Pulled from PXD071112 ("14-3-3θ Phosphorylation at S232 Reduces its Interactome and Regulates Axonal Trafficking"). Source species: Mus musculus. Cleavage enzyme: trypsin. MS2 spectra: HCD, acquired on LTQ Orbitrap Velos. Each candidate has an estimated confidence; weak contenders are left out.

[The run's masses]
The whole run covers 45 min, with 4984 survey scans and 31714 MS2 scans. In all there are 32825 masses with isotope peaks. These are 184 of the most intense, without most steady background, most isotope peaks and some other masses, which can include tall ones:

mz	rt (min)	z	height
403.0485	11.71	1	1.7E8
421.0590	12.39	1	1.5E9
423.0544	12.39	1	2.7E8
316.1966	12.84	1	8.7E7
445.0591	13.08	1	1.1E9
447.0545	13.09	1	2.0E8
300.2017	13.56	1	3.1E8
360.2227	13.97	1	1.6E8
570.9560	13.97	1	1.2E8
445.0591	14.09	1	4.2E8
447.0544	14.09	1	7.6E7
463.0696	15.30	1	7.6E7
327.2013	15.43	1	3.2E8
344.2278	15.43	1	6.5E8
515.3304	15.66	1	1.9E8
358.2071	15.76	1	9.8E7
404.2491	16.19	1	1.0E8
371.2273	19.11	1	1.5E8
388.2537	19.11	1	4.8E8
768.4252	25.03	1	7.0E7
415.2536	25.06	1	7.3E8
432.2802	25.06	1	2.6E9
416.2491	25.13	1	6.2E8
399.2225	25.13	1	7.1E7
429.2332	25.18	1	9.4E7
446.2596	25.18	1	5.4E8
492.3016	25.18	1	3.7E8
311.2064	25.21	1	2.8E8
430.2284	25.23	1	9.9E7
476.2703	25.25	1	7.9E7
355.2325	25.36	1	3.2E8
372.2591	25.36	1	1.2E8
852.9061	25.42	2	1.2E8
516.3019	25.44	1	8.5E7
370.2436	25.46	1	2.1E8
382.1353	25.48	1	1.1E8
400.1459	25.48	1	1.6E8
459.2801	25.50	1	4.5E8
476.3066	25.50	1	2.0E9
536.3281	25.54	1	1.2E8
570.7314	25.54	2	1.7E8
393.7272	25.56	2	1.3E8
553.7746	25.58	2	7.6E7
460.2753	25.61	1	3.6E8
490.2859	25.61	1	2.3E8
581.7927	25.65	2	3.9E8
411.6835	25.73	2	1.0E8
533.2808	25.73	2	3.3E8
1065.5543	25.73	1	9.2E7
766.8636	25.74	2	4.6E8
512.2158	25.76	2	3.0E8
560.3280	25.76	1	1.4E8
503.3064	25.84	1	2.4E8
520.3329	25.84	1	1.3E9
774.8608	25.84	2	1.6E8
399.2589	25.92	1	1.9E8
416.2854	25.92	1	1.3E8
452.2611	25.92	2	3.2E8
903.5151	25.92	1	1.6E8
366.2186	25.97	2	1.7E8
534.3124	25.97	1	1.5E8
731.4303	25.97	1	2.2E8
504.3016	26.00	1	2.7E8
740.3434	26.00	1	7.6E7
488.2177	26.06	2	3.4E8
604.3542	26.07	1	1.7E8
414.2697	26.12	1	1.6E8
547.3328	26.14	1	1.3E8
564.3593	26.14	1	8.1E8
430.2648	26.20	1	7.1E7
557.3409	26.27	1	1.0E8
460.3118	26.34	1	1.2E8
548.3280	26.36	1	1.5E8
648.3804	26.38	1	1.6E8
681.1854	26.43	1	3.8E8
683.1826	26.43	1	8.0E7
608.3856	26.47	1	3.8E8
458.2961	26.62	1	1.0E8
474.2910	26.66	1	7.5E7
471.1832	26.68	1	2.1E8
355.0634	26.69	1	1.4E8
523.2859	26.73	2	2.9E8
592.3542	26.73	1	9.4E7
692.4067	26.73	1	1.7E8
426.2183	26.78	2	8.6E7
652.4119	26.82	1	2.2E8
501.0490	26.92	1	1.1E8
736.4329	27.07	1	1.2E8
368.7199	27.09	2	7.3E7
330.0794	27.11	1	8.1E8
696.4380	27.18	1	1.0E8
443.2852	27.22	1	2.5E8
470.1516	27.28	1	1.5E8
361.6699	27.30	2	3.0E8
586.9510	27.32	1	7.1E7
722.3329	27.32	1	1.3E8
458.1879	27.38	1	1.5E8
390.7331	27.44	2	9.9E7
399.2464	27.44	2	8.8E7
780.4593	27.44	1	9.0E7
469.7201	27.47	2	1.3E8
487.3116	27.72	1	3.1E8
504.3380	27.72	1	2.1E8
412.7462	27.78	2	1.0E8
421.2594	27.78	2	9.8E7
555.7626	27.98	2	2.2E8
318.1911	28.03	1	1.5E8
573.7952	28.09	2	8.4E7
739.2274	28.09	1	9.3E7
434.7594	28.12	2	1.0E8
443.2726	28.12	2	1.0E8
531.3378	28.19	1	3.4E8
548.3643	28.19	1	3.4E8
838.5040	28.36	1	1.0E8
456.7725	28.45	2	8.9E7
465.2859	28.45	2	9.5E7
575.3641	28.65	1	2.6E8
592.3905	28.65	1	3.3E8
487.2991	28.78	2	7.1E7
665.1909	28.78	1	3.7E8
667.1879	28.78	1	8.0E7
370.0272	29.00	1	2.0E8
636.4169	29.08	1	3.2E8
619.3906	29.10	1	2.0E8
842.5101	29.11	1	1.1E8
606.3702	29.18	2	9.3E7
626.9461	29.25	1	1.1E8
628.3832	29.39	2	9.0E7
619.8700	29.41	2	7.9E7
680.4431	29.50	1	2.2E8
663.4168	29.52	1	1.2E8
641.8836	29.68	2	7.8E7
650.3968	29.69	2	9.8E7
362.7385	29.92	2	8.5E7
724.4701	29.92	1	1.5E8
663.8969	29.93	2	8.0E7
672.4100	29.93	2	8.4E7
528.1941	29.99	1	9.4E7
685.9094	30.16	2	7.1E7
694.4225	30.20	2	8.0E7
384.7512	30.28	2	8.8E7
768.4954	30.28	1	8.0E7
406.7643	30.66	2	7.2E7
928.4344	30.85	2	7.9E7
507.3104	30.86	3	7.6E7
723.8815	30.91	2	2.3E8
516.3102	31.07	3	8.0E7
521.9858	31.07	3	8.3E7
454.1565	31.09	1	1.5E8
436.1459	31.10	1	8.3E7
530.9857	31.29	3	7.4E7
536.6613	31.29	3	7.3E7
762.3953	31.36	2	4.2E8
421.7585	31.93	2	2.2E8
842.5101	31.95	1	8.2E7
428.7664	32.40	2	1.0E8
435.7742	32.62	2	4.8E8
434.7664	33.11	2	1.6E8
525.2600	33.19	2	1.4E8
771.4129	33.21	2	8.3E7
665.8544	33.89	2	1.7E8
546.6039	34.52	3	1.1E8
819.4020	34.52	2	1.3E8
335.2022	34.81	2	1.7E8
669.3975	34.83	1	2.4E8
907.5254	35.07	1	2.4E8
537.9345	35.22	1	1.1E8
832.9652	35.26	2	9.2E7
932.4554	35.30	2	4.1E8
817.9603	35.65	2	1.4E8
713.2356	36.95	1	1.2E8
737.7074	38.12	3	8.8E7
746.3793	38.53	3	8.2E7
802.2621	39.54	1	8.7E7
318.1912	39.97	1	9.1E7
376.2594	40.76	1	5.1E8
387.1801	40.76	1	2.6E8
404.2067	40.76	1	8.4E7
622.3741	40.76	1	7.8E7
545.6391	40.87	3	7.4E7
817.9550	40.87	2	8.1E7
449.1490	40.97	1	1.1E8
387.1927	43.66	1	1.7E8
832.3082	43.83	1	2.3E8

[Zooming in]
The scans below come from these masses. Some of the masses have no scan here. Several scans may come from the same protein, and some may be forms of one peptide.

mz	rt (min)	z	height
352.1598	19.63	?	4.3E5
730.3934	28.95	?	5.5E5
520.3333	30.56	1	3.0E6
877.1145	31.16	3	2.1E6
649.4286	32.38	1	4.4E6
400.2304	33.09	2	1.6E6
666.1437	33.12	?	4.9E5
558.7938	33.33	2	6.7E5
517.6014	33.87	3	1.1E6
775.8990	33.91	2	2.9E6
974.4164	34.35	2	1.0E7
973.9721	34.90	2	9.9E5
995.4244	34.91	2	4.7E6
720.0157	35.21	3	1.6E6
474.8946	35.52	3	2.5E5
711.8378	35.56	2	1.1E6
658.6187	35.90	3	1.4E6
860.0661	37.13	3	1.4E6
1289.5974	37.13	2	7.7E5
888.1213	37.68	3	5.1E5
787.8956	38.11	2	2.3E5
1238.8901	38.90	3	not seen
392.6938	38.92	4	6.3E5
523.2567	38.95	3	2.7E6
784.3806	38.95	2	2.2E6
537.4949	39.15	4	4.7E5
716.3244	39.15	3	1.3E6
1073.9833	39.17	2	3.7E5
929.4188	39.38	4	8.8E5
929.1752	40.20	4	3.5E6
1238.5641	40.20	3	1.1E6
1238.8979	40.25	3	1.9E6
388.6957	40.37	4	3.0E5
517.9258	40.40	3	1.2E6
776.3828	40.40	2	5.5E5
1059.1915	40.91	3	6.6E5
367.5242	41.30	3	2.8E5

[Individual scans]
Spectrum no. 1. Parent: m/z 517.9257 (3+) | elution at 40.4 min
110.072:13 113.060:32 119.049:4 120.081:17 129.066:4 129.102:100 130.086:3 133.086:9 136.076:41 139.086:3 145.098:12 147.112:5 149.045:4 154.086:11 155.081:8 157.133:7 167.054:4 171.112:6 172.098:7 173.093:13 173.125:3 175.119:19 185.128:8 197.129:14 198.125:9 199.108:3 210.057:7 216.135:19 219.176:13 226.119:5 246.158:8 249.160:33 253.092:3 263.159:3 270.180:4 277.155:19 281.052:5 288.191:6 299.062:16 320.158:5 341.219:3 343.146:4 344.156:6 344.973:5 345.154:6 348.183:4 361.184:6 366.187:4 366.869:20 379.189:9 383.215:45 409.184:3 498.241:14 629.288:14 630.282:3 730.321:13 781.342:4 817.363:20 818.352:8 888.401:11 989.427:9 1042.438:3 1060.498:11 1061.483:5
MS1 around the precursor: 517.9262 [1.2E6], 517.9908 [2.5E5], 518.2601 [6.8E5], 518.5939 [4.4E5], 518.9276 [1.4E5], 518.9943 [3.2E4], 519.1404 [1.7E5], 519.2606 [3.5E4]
Assignments: y3 = 383.215 | imm(Y) = 136.076 | y7 = 817.363 | b2 = 216.135 | y1 = 175.119 | y5 = 629.288 | y4 = 498.241 | imm(H) = 110.072 | y6 = 730.321 | y8 = 888.401 | y10 = 1060.498 | b2-H2O = 198.125 | y2 = 246.158 | b3-H2O = 361.184 | y3-NH3 = 366.187 | b2-NH3 = 199.108 | y7++ = 409.184
Rank 1: SKYLATASTMDHAR 98%
From: Myelin basic protein (Mbp, P04370)

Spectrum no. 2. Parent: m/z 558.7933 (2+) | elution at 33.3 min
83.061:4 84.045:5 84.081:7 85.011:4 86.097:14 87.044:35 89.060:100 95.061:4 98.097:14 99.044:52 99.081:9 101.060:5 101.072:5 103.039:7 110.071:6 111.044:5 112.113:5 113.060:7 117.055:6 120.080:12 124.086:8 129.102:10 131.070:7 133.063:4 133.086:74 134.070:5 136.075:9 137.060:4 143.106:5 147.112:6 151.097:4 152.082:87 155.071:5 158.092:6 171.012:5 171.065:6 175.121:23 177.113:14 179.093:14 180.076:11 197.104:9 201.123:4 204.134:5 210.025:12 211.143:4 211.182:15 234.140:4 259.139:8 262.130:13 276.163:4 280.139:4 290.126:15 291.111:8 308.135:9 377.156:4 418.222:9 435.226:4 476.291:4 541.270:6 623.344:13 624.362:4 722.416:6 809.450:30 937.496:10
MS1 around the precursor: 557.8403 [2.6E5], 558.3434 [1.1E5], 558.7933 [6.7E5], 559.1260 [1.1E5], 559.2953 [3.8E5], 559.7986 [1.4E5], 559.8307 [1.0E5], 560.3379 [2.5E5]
Assignments: a1 = 152.082 | y7 = 809.450 | y1 = 175.121 | b2-H2O = 290.126 | y5 = 623.344 | imm(F) = 120.080 | b1 = 180.076 | y8 = 937.496 | b2 = 308.135 | y2-NH3 = 259.139 | b2-NH3 = 291.111 | imm(H) = 110.071 | y1-NH3 = 158.092 | y6 = 722.416 | imm(Q) = 101.072 | imm(Q-NH3) = 84.045 | b3-H2O = 377.156 | a2 = 280.139 | y4 = 476.291 | y2 = 276.163
Rank 1: (+42.01)-HQSVFTVTR 90%
From: Complement C1q subcomponent subunit C (C1qc, Q02105)

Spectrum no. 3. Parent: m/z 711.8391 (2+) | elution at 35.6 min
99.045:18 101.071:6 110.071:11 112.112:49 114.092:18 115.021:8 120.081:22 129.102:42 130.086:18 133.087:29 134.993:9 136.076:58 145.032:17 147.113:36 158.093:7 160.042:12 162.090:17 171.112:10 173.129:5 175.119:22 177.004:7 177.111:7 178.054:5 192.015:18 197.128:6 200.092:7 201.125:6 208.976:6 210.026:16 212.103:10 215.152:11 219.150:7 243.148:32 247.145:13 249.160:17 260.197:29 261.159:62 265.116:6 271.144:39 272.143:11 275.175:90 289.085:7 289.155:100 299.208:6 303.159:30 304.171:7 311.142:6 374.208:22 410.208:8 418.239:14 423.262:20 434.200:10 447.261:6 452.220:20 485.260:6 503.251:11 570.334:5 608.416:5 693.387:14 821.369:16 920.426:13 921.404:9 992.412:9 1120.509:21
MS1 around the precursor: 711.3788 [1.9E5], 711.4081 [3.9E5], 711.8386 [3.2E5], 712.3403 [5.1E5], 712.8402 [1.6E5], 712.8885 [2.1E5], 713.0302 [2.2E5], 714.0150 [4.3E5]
Assignments: a2 = 275.175 | imm(Y) = 136.076 | y1-H2O = 129.102 | y1 = 147.113 | b3 = 374.208 | y10 = 1120.509 | y1-NH3 = 130.086 | a1 = 162.090 | y7 = 821.369 | y3 = 418.239 | y8 = 920.426 | b4 = 503.251
Rank 1: (+26.02)-YLAEVAC(+57.02)GDDRK 90%
From: 14-3-3 protein theta (Ywhaq, P68254)

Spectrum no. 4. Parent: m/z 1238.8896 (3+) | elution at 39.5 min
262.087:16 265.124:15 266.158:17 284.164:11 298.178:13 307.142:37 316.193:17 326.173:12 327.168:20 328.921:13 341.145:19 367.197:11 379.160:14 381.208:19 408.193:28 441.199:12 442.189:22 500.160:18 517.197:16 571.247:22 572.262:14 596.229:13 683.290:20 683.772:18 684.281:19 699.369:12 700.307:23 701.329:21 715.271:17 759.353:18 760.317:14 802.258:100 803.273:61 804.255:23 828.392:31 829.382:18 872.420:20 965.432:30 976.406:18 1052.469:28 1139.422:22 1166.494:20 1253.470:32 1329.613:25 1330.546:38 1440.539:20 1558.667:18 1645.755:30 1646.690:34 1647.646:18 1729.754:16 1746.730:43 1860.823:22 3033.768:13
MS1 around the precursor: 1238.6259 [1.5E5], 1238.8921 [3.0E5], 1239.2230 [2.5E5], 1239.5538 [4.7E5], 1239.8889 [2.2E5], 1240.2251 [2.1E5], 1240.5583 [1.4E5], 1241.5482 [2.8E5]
Assignments: y2 = 307.142 | b11 = 1253.470 | y6 = 828.392 | y7 = 965.432 | y13 = 1645.755 | y8 = 1052.469 | y3 = 408.193 | y10 = 1329.613 | y5 = 700.307 | y4 = 571.247 | b4 = 442.189 | b10 = 1139.422 | b3 = 327.168 | int. PQN(+0.98) = 341.145 | y12 = 1558.667 | y14-NH3 = 1729.754 | int. TYN = 379.160
Rank 1: TPQN(+0.98)SADC(+57.02)TYNLSSTLTLTSTQYNSHKEYTC(+57.02)K 35% / TPQNSADC(+57.02)TYNLSSTLTLTSTQYN(+0.98)SHKEYTC(+57.02)K 25% / TPQNSADC(+57.02)TYNLSSTLTLTSTQ(+0.98)YNSHKEYTC(+57.02)K 15% / TPQNSADC(+57.02)TYN(+0.98)LSSTLTLTSTQYNSHKEYTC(+57.02)K 5%

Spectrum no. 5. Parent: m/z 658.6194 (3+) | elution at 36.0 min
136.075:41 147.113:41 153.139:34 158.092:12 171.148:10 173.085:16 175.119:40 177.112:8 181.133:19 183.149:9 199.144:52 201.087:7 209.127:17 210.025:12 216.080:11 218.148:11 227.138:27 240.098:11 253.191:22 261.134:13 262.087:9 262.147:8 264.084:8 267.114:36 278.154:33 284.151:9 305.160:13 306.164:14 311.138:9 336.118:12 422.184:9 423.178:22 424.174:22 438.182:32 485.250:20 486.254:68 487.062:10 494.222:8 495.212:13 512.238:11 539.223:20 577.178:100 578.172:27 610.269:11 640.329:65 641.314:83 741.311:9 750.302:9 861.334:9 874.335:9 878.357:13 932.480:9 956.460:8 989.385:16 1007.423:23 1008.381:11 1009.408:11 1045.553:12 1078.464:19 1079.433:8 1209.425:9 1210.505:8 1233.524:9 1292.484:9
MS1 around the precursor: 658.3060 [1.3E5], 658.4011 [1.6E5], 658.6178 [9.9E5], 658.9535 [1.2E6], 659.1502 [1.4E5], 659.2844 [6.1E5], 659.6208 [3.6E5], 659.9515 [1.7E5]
Assignments: a2 = 199.144 | y1 = 147.113 | imm(Y) = 136.075 | y2 = 278.154 | y3 = 438.182 | b2 = 227.138 | y4 = 539.223 | b2-H2O = 209.127 | y5 = 610.269 | y6 = 741.311 | b10 = 1233.524
Rank 1: (+42.01)-LAEQAERYDDMATC(+57.02)MK 35%
From: 14-3-3 protein theta (Ywhaq, P68254), if the peptide is right

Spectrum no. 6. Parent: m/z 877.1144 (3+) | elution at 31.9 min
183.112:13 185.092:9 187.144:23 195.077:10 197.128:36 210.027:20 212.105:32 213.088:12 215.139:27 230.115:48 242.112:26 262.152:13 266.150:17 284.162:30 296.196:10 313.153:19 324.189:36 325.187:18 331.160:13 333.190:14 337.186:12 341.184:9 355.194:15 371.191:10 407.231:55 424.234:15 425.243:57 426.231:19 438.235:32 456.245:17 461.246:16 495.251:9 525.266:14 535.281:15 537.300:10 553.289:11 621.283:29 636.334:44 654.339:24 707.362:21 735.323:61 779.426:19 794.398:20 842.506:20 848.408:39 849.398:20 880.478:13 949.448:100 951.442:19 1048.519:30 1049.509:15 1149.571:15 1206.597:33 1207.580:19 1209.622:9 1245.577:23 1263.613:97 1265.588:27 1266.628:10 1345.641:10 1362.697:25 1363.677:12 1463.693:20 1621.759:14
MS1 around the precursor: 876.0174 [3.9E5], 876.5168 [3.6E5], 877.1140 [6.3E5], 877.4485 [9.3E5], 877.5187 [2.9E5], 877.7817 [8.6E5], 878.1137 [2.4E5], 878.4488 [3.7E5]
Assignments: none made
Rank 1: no peptide assigned

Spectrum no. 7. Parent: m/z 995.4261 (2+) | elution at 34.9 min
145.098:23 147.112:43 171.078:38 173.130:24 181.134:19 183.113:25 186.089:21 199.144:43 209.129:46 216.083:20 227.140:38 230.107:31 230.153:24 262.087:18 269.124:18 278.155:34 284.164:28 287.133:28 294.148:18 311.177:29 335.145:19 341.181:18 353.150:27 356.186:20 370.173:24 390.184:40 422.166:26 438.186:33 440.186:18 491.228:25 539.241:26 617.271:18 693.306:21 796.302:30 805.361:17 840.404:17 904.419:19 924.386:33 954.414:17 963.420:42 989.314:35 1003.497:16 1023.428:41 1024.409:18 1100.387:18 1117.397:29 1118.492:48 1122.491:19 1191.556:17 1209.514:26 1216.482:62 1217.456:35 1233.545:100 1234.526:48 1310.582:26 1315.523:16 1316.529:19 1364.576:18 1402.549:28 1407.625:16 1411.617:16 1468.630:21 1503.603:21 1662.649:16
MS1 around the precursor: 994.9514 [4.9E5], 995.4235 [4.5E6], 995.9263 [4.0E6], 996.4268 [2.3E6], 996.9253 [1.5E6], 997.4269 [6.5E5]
Assignments: b10 = 1233.545 | b9 = 1118.492 | b2-H2O = 209.129 | y1 = 147.112 | a2 = 199.144 | p-CH4SO++ = 963.420 | b2 = 227.140 | y2 = 278.155 | y3 = 438.186 | y4 = 539.241 | y6-CH4SO = 693.306 | b3 = 356.186 | b10++ = 617.271 | b7 = 840.404 | b8 = 1003.497
Rank 1: (+42.01)-LAEQAERYDDM(+15.99)ATC(+57.02)MK 80%
From: 14-3-3 protein theta (Ywhaq, P68254), if the peptide is right

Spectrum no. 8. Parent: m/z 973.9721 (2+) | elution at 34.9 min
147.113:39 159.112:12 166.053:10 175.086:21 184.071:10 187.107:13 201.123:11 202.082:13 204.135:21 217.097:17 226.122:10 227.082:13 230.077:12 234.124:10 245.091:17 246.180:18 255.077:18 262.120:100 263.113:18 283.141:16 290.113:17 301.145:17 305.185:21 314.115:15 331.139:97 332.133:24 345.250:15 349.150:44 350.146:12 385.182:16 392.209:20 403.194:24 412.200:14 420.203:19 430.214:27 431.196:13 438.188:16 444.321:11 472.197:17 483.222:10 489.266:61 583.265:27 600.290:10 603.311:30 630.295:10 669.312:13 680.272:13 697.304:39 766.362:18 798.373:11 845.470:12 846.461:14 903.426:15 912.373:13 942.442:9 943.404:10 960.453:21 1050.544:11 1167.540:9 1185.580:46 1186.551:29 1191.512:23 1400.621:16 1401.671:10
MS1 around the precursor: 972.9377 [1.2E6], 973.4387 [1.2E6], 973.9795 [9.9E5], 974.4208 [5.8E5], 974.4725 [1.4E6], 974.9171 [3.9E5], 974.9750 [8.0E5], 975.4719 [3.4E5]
Assignments: b2 = 262.120 | b3-H2O = 331.139 | y5 = 489.266 | y11 = 1185.580 | b3 = 349.150 | y1 = 147.113 | int. PQGHYN = 697.304 | y6 = 603.311 | int. PQGHY = 583.265 | b4-H2O = 430.214 | y2 = 204.135 | y9 = 960.453 | y3 = 305.185 | y4 = 392.209 | y7 = 766.362 | b2-NH3 = 245.091 | int. GHYN = 472.197 | int. PQG = 283.141 | y8 = 903.426 | int. NS = 202.082 | y2-NH3 = 187.107 | b4-NH3 = 431.196 | int. VT = 201.123 | a2 = 234.124 | int. NS-H2O = 184.071 | y11-H2O = 1167.540 | y9-H2O = 942.442
Rank 1: FNSVVTNPQGHYNPSTGK 99%
From: Complement C1q subcomponent subunit C (C1qc, Q02105)

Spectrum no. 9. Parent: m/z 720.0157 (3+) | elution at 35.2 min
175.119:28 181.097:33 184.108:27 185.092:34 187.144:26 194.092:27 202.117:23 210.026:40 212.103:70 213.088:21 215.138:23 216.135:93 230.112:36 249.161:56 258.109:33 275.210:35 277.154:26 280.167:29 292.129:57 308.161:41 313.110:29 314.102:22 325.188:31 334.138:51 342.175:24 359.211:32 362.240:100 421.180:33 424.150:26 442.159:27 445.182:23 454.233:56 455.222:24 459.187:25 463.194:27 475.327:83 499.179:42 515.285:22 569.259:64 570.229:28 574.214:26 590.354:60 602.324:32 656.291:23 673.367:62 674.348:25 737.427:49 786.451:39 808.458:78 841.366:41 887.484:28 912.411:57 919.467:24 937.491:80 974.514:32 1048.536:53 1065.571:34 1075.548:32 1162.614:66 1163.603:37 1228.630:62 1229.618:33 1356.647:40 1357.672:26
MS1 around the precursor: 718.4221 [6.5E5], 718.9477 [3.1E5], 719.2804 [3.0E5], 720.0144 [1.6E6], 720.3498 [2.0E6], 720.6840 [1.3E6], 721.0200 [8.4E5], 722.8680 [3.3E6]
Assignments: y3 = 362.240 | int. SK = 216.135 | y4 = 475.327 | y8 = 937.491 | y7 = 808.458 | b2-H2O = 212.103 | b5-NH3 = 569.259 | y10 = 1228.630 | y5 = 590.354 | b9-H2O = 912.411 | int. YQ = 292.129 | b4-H2O = 454.233 | y9-NH3 = 1048.536 | y6 = 737.427 | b8-H2O = 841.366 | b2 = 230.112 | y2 = 275.210 | y9 = 1065.571 | int. QE = 258.109 | b3-H2O = 325.188 | b4-NH3 = 455.222 | b6-NH3 = 656.291 | a2 = 202.117 | b2-NH3 = 213.088
Rank 1: QTIENSQ(+0.98)GAYQEAFDISKK 35% / QTIENSQGAYQ(+0.98)EAFDISKK 15% / QTIEN(+0.98)SQGAYQEAFDISKK 10%
From: 14-3-3 protein theta (Ywhaq, P68254), if the peptide is right

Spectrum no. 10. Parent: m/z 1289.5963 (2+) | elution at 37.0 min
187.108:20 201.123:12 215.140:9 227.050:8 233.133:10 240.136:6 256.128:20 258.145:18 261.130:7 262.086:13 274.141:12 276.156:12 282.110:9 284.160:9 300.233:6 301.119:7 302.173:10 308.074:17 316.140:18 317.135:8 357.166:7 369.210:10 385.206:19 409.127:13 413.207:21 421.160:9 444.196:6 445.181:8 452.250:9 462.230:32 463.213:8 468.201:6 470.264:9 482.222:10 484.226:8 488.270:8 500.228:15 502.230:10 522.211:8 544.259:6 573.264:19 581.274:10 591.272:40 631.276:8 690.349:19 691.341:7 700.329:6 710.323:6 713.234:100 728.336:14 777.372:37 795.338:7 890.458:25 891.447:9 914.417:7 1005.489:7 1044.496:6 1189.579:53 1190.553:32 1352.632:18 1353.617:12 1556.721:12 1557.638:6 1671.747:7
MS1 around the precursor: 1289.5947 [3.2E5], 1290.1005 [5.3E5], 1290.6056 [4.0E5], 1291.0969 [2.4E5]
Assignments: y10 = 1189.579 | y4 = 591.272 | y6 = 777.372 | y3 = 462.230 | y7 = 890.458 | b2 = 187.108 | b3-H2O = 256.128 | y5 = 690.349 | y4-H2O = 573.264 | y2-H2O = 258.145 | y11 = 1352.632 | int. C(+57.02)M(+15.99) = 308.074 | int. TC(+57.02) = 262.086 | int. SL = 201.123 | y13 = 1556.721 | b3 = 274.141 | y2 = 276.156 | int. SVEW = 502.230 | b4-H2O = 369.210 | int. SLT = 302.173 | b5-H2O = 470.264 | int. SLT-H2O = 284.160 | int. LT = 215.140 | b5 = 488.270 | y8 = 1005.489 | b7 = 795.338
Rank 1: SVSLTC(+57.02)M(+15.99)INGFYPSDISVEWEK 99%

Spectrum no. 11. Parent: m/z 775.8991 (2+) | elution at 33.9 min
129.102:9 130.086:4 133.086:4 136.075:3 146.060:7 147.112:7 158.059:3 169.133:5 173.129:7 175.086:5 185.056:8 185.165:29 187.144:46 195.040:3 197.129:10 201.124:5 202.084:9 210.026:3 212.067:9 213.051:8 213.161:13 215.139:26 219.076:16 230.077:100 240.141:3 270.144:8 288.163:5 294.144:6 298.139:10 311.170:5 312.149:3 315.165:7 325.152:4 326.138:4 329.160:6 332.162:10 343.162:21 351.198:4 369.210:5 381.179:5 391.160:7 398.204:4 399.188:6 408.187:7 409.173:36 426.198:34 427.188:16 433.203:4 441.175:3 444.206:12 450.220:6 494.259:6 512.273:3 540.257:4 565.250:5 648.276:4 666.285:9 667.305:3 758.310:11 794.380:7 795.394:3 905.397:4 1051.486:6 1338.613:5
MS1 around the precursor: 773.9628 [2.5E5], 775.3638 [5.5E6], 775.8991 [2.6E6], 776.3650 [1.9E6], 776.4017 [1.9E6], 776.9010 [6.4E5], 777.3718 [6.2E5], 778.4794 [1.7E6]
Assignments: a2 = 185.165 | b2 = 213.161 | y1-H2O = 129.102 | y6 = 666.285 | y1 = 147.112 | y7 = 794.380 | y9 = 1051.486 | y4 = 450.220 | y12 = 1338.613 | b4-H2O = 369.210 | y5 = 565.250 | y6-H2O = 648.276 | y1-NH3 = 130.086
Rank 1: VISSIEQKTDTSDK 99%
From: 14-3-3 protein theta (Ywhaq, P68254)

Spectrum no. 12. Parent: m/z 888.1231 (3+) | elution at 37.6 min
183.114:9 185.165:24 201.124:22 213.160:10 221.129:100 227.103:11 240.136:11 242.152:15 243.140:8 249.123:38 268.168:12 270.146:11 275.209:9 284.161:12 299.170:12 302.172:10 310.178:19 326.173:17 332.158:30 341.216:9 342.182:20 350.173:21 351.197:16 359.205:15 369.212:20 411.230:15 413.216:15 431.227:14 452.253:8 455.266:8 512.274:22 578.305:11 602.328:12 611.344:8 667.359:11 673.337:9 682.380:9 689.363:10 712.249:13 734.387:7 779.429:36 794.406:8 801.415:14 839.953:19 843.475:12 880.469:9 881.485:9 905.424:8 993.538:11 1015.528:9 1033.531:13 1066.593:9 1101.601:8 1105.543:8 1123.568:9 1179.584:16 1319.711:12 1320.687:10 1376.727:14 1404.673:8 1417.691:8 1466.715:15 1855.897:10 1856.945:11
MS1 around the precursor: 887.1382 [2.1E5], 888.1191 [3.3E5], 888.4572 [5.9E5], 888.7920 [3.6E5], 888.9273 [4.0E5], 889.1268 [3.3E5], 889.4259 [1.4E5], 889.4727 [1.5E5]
Assignments: a2 = 221.129 | b2 = 249.123 | y7 = 779.429 | b3-H2O = 332.158 | y4 = 512.274 | b3 = 350.173 | int. TPAV = 369.212 | y2 = 310.178 | int. PEV = 326.173 | y3 = 411.230 | b4-H2O = 431.227 | b9 = 1033.531 | int. PAV = 268.168 | int. TVT-H2O = 284.161 | int. TPA = 270.146 | int. TVT = 302.172 | b9-H2O = 1015.528 | y8 = 880.469 | y6 = 682.380 | y13 = 1417.691 | y5 = 611.344
Rank 1: TFTVTEKPEVIDASELTPAVTTYK + a sodium ion in place of a proton (+21.982 Da) (site open) 90%
From: Immunoglobulin G-binding protein G (spg, P06654, Streptococcus sp.), a common contaminant

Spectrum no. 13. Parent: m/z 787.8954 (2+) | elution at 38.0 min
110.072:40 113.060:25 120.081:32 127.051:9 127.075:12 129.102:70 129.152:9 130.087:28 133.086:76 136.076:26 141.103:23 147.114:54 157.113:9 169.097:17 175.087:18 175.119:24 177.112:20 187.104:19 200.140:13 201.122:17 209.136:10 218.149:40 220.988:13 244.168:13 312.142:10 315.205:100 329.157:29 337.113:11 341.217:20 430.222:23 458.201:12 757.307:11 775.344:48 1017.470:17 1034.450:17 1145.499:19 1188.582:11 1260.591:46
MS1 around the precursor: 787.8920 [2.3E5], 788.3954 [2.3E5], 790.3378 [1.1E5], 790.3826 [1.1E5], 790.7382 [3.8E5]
Assignments: y3 = 315.205 | y1-H2O = 129.102 | y1 = 147.114 | b6 = 775.344 | b10 = 1260.591 | y2 = 218.149 | b3 = 329.157 | y1-NH3 = 130.087 | int. PA-CO = 141.103 | y4 = 430.222 | y2-NH3 = 201.122 | int. PA = 169.097 | b8 = 1017.470 | y2-H2O = 200.140 | b4 = 458.201
Rank 1: RGDEVW(+31.99)IEKDPAK 90%
From: Complement C1q subcomponent subunit A (C1qa, P98086)

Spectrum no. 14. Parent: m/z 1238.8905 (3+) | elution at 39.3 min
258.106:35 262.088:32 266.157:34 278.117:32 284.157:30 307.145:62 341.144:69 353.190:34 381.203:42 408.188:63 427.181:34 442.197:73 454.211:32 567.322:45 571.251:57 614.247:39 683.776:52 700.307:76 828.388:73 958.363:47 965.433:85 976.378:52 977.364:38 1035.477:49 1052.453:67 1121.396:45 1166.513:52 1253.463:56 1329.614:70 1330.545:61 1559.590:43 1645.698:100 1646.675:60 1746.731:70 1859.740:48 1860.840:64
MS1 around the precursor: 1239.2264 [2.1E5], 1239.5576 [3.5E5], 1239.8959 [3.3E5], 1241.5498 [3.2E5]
Assignments: y13 = 1645.698 | y7 = 965.433 | y5 = 700.307 | y6 = 828.388 | b4 = 442.197 | y14 = 1746.731 | y10 = 1329.614 | int. PQN(+0.98) = 341.144 | y3 = 408.188 | y2 = 307.145 | y4 = 571.251 | b11 = 1253.463 | b9 = 976.378 | y9 = 1166.513 | b9-H2O = 958.363 | b10-H2O = 1121.396 | int. SHK = 353.190 | int. HK = 266.157
Rank 1: TPQN(+0.98)SADC(+57.02)TYNLSSTLTLTSTQYNSHKEYTC(+57.02)K 50% / TPQNSADC(+57.02)TYN(+0.98)LSSTLTLTSTQYNSHKEYTC(+57.02)K 20% / TPQ(+0.98)NSADC(+57.02)TYNLSSTLTLTSTQYNSHKEYTC(+57.02)K 15%

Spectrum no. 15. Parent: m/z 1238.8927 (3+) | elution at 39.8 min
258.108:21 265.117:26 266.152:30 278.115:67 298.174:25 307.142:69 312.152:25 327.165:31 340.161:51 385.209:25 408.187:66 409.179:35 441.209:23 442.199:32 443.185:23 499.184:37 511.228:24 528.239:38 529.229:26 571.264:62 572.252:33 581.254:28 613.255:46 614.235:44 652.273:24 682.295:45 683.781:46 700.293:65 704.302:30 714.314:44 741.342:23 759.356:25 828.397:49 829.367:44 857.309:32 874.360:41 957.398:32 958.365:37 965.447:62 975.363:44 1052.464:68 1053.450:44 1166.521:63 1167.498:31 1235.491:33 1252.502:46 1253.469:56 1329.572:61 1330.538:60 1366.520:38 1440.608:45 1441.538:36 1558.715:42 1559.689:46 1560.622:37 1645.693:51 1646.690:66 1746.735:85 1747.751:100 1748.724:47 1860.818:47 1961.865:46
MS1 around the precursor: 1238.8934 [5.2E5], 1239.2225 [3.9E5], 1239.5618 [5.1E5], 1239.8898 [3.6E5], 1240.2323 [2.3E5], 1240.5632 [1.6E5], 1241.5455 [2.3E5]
Assignments: y14 = 1747.751 | y2 = 307.142 | y8 = 1052.464 | y3 = 408.187 | y13 = 1646.690 | y5 = 700.293 | y9 = 1166.521 | y4 = 571.264 | y7 = 965.447 | y10 = 1329.572 | int. PQN = 340.161 | b29-NH3++ = 1645.693 | y6 = 828.397 | y15 = 1860.818 | y16 = 1961.865 | int. PQNSAD = 613.255 | b11 = 1252.502 | y12 = 1559.689 | y11-H2O = 1440.608 | y5-H2O = 682.295 | b7 = 714.314 | y26++ = 1558.715 | b5 = 528.239 | b9-NH3 = 958.365 | b8-NH3 = 857.309 | b3 = 327.165 | int. TY = 265.117 | b4 = 441.209
Rank 1: TPQNSADC(+57.02)TYNLSSTLTLTSTQ(+0.98)YNSHKEYTC(+57.02)K 75% / TPQNSADC(+57.02)TYNLSSTLTLTSTQYN(+0.98)SHKEYTC(+57.02)K 15%

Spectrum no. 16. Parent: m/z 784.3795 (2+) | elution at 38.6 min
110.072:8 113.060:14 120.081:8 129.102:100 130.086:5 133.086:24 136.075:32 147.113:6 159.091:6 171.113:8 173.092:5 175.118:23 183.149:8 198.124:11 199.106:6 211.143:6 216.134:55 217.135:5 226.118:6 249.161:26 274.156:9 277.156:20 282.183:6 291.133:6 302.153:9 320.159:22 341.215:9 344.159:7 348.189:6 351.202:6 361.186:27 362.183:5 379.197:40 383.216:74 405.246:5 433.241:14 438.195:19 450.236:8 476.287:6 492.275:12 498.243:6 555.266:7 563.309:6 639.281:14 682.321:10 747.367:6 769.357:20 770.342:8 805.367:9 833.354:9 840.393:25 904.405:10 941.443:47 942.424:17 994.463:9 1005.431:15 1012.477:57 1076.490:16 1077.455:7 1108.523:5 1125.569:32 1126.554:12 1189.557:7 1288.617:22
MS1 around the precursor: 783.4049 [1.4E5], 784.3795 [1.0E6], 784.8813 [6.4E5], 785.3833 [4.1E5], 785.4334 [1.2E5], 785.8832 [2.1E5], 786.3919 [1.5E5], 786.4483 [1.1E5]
Relative to scan 1, this peptide measures about 15.99 Da heavier. Recurring here: that scan's b2, y1, y3 and y4. Moved by the same mass: that scan's y7 to 833.354, y8 to 904.405, y10 to 1076.490.
Assignments: y3 = 383.216 | y10-CH4SO = 1012.477 | b2 = 216.134 | y9-CH4SO = 941.443 | b3 = 379.197 | imm(Y) = 136.075 | b3-H2O = 361.186 | y8-CH4SO = 840.393 | y1 = 175.118 | y12-CH4SO = 1288.617 | y7-CH4SO = 769.357 | y10 = 1076.490 | y9 = 1005.431 | b4 = 492.275 | b2-H2O = 198.124 | y6-CH4SO = 682.321 | y8 = 904.405 | y7 = 833.354 | imm(H) = 110.072 | y11 = 1189.557 | y4 = 498.243 | a3 = 351.202 | int. YLA = 348.189 | b5 = 563.309 | int. KYLA = 476.287 | b2-NH3 = 199.106 | int. KYL = 405.246 | b2 iso1 = 217.135
Rank 1: SKYLATASTM(+15.99)DHAR 99%
From: Myelin basic protein (Mbp, P04370)

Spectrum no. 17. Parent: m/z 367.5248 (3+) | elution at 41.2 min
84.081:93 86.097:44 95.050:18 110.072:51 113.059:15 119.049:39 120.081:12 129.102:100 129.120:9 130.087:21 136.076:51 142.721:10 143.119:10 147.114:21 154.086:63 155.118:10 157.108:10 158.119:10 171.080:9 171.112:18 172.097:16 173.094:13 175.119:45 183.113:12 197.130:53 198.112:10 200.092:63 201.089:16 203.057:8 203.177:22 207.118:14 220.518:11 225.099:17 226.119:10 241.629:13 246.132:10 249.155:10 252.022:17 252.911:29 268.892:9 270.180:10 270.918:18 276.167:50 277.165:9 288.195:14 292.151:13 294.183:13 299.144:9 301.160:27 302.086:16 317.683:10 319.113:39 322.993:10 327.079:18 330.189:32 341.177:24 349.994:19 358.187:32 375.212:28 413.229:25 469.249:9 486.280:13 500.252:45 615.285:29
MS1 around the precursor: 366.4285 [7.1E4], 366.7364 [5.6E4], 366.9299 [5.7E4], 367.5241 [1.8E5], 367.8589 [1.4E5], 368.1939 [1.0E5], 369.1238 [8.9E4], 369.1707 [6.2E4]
Assignments: imm(K-NH3) = 84.081 | imm(H) = 110.072 | y2 = 276.167 | y4 = 500.252 | y1 = 175.119 | a4 = 330.189 | b4 = 358.187 | y5 = 615.285 | b3 = 301.160 | y3 = 413.229 | y3++ = 207.118 | y4-H2O++ = 241.629 | b5 = 486.280 | b6-H2O++ = 292.151 | y1-H2O = 157.108 | y3-H2O++ = 198.112 | b4-NH3++ = 171.080 | b5-NH3 = 469.249 | y5-H2O++ = 299.144
Rank 1: RGSGKDSHTR 99%
From: Myelin basic protein (Mbp, P04370)

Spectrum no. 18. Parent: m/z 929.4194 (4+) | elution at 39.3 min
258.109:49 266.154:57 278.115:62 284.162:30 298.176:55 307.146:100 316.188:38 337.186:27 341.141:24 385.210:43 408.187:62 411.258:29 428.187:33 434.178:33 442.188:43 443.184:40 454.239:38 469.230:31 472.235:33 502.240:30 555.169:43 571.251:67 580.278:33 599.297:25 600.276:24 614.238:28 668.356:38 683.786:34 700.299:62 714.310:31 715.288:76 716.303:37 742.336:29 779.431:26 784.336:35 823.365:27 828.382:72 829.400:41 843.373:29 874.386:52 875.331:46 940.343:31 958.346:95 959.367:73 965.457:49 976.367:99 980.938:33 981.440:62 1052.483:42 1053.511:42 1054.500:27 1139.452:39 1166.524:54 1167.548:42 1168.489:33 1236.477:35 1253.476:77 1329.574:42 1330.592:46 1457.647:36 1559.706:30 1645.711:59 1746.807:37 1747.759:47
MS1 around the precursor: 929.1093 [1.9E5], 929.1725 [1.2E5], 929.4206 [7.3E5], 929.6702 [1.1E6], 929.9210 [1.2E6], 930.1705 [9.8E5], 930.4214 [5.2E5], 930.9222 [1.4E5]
Assignments: y2 = 307.146 | b9 = 976.367 | b9-H2O = 958.346 | b11 = 1253.476 | b7 = 715.288 | y6 = 828.382 | y4 = 571.251 | int. YN = 278.115 | y3 = 408.187 | y5 = 700.299 | y16++ iso1 = 981.440 | y13 = 1645.711 | int. TLT-H2O = 298.176 | y9 = 1166.524 | y7 = 965.457 | b8 = 875.331 | b4 = 442.188 | y10 = 1329.574 | y8 = 1052.483 | b10 = 1139.452 | int. TLT = 316.188 | y14 = 1746.807 | y11 = 1457.647 | y16++ = 980.938 | int. PQN(+0.98)SAD = 614.238 | y13++ = 823.365
Rank 1: TPQN(+0.98)SADC(+57.02)TYNLSSTLTLTSTQYNSHKEYTC(+57.02)K 65% / TPQ(+0.98)NSADC(+57.02)TYNLSSTLTLTSTQYNSHKEYTC(+57.02)K 20%

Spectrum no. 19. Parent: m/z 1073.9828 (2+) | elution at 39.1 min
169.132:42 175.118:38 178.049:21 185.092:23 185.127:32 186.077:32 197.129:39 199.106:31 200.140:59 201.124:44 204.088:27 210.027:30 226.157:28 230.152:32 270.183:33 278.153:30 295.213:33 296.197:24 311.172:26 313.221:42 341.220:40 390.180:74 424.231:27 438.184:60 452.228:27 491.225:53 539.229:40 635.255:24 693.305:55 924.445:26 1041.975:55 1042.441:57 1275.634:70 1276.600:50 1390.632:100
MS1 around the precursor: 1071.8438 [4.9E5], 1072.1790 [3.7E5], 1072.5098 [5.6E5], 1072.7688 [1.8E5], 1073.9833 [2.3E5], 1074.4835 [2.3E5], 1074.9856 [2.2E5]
Assignments: b11 = 1275.634 | y3 = 438.184 | b2 = 200.140 | y6-CH4SO = 693.305 | p-CH4SO++ = 1041.975 | b3 = 313.221 | y4 = 539.229 | b3-H2O = 295.213 | y2 = 278.153 | b3-NH3 = 296.197
Rank 1: AKLAEQAERYDDM(+15.99)ATC(+57.02)MK 90%
From: 14-3-3 protein theta (Ywhaq, P68254)

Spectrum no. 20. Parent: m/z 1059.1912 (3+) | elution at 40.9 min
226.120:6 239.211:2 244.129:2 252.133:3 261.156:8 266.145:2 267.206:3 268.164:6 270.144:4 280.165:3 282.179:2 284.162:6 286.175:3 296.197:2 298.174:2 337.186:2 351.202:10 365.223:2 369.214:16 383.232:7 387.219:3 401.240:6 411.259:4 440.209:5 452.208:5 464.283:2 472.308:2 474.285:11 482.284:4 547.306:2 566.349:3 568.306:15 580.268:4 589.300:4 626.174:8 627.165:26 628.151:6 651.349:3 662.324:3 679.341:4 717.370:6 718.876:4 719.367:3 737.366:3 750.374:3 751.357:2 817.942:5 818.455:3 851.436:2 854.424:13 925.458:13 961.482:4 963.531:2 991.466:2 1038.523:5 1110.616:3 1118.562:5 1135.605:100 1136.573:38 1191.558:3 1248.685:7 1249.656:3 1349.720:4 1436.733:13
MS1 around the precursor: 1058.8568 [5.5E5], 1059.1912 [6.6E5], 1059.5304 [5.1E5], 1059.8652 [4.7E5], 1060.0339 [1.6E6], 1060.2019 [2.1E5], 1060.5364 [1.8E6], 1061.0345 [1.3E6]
Assignments: none made
Rank 1: no reliable match

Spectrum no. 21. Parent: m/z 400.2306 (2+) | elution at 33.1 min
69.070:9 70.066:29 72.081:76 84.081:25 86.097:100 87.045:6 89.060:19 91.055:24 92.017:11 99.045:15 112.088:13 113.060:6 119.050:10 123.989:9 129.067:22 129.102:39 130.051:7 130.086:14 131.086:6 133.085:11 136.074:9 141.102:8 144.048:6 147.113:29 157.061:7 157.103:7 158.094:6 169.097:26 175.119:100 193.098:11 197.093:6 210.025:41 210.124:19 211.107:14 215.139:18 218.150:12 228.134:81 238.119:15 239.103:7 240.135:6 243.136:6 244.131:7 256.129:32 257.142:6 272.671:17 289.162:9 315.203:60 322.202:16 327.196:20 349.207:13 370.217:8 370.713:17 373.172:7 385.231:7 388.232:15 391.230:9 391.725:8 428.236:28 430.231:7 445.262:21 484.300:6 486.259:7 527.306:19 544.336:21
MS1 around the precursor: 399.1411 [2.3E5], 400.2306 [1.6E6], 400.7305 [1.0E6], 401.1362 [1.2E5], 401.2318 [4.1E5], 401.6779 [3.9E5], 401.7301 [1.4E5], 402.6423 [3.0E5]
Assignments: y1 = 175.119 | a2 = 228.134 | imm(V) = 72.081 | b2 = 256.129 | y4-NH3 = 428.236 | a1 = 129.067 | y4 = 445.262 | y5 = 544.336 | y5-NH3 = 527.306 | y5++ = 272.671 | y6++ = 322.202 | b2-H2O = 238.119 | imm(R-NH3) = 112.088 | p-H2O++ = 391.230 | b1 = 157.061 | b2-NH3 = 239.103 | y1-NH3 = 158.094
Rank 1: (+42.01)-NVVGGRR 90%
From: 14-3-3 protein theta (Ywhaq, P68254)

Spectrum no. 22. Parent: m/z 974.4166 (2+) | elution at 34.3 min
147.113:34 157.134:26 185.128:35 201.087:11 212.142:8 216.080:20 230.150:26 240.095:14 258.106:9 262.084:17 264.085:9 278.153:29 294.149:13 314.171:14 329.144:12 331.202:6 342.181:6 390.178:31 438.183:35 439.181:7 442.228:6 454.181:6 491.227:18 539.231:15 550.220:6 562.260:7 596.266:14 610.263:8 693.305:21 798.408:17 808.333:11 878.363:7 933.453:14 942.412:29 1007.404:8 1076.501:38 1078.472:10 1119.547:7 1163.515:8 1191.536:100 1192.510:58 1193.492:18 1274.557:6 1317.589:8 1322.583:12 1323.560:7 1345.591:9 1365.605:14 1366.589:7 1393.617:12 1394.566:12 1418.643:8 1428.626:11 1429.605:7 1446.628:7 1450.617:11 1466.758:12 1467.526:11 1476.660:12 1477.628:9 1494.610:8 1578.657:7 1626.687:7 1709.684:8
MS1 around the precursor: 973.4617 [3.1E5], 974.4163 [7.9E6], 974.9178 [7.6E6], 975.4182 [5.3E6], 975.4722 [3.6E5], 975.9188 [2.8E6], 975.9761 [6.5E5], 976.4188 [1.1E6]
Against scan 19, this peptide measures about 199.13 Da lighter. The peaks in common include scan 19's y2, y3 and y4. Moved by the same mass: scan 19's b11 to 1076.501 (b9 here).
Assignments: b10 = 1191.536 | b9 = 1076.501 | b2 = 185.128 | y3 = 438.183 | y1 = 147.113 | p-CH4SO++ = 942.412 | y2 = 278.153 | a2 = 157.134 | y6-CH4SO = 693.305 | b7 = 798.408 | y4 = 539.231 | b3 = 314.171 | b10++ = 596.266 | int. AEQ = 329.144 | y7-CH4SO = 808.333 | b12-CH4SO = 1345.591 | y5 = 610.263 | b11-CH4SO = 1274.557 | b4 = 442.228
Rank 1: LAEQAERYDDM(+15.99)ATC(+57.02)MK 80% / LAEQAERYDDMATC(+57.02)M(+15.99)K 20%
From: 14-3-3 protein theta (Ywhaq, P68254)

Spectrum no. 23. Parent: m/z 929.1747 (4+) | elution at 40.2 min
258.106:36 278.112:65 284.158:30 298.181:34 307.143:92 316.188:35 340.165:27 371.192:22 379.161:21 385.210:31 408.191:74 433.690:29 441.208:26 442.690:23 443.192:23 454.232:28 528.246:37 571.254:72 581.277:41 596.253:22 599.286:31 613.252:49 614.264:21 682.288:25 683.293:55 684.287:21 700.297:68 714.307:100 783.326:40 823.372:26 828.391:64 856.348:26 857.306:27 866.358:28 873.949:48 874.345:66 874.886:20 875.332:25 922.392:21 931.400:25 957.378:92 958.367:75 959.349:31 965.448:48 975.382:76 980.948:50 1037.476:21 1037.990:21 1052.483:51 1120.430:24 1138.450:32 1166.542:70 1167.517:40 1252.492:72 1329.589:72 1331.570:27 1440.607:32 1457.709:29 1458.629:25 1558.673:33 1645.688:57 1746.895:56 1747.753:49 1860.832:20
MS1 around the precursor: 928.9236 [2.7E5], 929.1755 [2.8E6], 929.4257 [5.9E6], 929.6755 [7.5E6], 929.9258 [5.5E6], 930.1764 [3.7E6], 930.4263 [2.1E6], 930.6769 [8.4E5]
Assignments: b7 = 714.307 | b9-H2O = 957.378 | y2 = 307.143 | b9 = 975.382 | b9-NH3 = 958.367 | y3 = 408.191 | y10 = 1329.589 | y4 = 571.254 | b11 = 1252.492 | y5 = 700.297 | b8 = 874.345 | int. YN = 278.112 | y6 = 828.391 | y8 = 1052.483 | y16++ = 980.948 | y7 = 965.448 | b5 = 528.246 | int. TLT = 316.188 | b10 = 1138.450 | y11-NH3 = 1440.607 | b6 = 599.286 | b8-NH3 = 857.306 | y13++ = 823.372 | b4 = 441.208 | y5-H2O = 682.288 | b10-H2O = 1120.430 | int. TYN = 379.161
Rank 1: TPQNSADC(+57.02)TYNLSSTLTLTSTQYNSHKEYTC(+57.02)K 95%

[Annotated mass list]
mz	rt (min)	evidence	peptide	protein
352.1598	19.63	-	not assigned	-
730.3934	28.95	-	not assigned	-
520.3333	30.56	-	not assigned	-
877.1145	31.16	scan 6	not assigned	-
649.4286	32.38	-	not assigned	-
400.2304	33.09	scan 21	(+42.01)-NVVGGRR	Ywhaq
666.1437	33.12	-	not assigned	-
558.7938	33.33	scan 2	(+42.01)-HQSVFTVTR	C1qc
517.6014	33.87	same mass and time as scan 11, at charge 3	VISSIEQKTDTSDK	Ywhaq
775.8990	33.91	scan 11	VISSIEQKTDTSDK	Ywhaq
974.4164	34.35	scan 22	LAEQAERYDDM(+15.99)ATC(+57.02)MK (site uncertain)	Ywhaq
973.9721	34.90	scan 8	FNSVVTNPQGHYNPSTGK	C1qc
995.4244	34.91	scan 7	(+42.01)-LAEQAERYDDM(+15.99)ATC(+57.02)MK (uncertain)	Ywhaq, if the peptide is right
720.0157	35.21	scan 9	QTIENSQ(+0.98)GAYQEAFDISKK (only a guess)	Ywhaq, if the peptide is right
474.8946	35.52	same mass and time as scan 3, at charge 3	(+26.02)-YLAEVAC(+57.02)GDDRK	Ywhaq
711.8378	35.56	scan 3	(+26.02)-YLAEVAC(+57.02)GDDRK	Ywhaq
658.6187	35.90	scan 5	(+42.01)-LAEQAERYDDMATC(+57.02)MK (only a guess)	Ywhaq, if the peptide is right
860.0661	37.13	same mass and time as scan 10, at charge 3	SVSLTC(+57.02)M(+15.99)INGFYPSDISVEWEK	-
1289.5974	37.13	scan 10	SVSLTC(+57.02)M(+15.99)INGFYPSDISVEWEK	-
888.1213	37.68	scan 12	TFTVTEKPEVIDASELTPAVTTYK plus a sodium ion in place of a proton (+21.982 Da), site not determined	spg of Streptococcus sp., a contaminant
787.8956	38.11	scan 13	RGDEVW(+31.99)IEKDPAK	C1qa
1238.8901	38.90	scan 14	TPQN(+0.98)SADC(+57.02)TYNLSSTLTLTSTQYNSHKEYTC(+57.02)K (site uncertain)	-
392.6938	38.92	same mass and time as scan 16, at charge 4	SKYLATASTM(+15.99)DHAR	Mbp
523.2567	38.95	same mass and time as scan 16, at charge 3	SKYLATASTM(+15.99)DHAR	Mbp
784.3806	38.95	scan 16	SKYLATASTM(+15.99)DHAR	Mbp
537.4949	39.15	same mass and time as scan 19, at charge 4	AKLAEQAERYDDM(+15.99)ATC(+57.02)MK	Ywhaq
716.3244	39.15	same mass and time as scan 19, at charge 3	AKLAEQAERYDDM(+15.99)ATC(+57.02)MK	Ywhaq
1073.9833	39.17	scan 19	AKLAEQAERYDDM(+15.99)ATC(+57.02)MK	Ywhaq
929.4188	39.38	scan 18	TPQN(+0.98)SADC(+57.02)TYNLSSTLTLTSTQYNSHKEYTC(+57.02)K (site uncertain)	-
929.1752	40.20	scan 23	TPQNSADC(+57.02)TYNLSSTLTLTSTQYNSHKEYTC(+57.02)K	-
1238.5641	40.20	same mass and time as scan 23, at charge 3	TPQNSADC(+57.02)TYNLSSTLTLTSTQYNSHKEYTC(+57.02)K	-
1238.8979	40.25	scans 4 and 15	TPQNSADC(+57.02)TYNLSSTLTLTSTQ(+0.98)YNSHKEYTC(+57.02)K (site uncertain)	-
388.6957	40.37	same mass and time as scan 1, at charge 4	SKYLATASTMDHAR	Mbp
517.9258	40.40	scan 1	SKYLATASTMDHAR	Mbp
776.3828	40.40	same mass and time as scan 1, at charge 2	SKYLATASTMDHAR	Mbp
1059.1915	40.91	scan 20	not assigned	-
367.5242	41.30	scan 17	RGSGKDSHTR	Mbp

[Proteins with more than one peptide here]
- Scans 1, 16 and 17: 2 peptides of Myelin basic protein (Mbp, P04370). These scans cover residues 144-157 and 186-195 of its 250 residues.
- Scans 2 and 8: 2 peptides of Complement C1q subcomponent subunit C (C1qc, Q02105). These scans cover residues 119-127 and 141-158 of its 246 residues.
- Scans 3, 11, 19, 21 and 22: 5 peptides of 14-3-3 protein theta (Ywhaq, P68254). These scans cover residues 10-27, 50-56, 61-74 and 128-139 of its 245 residues. Scans 5, 7 and 9 may belong here too.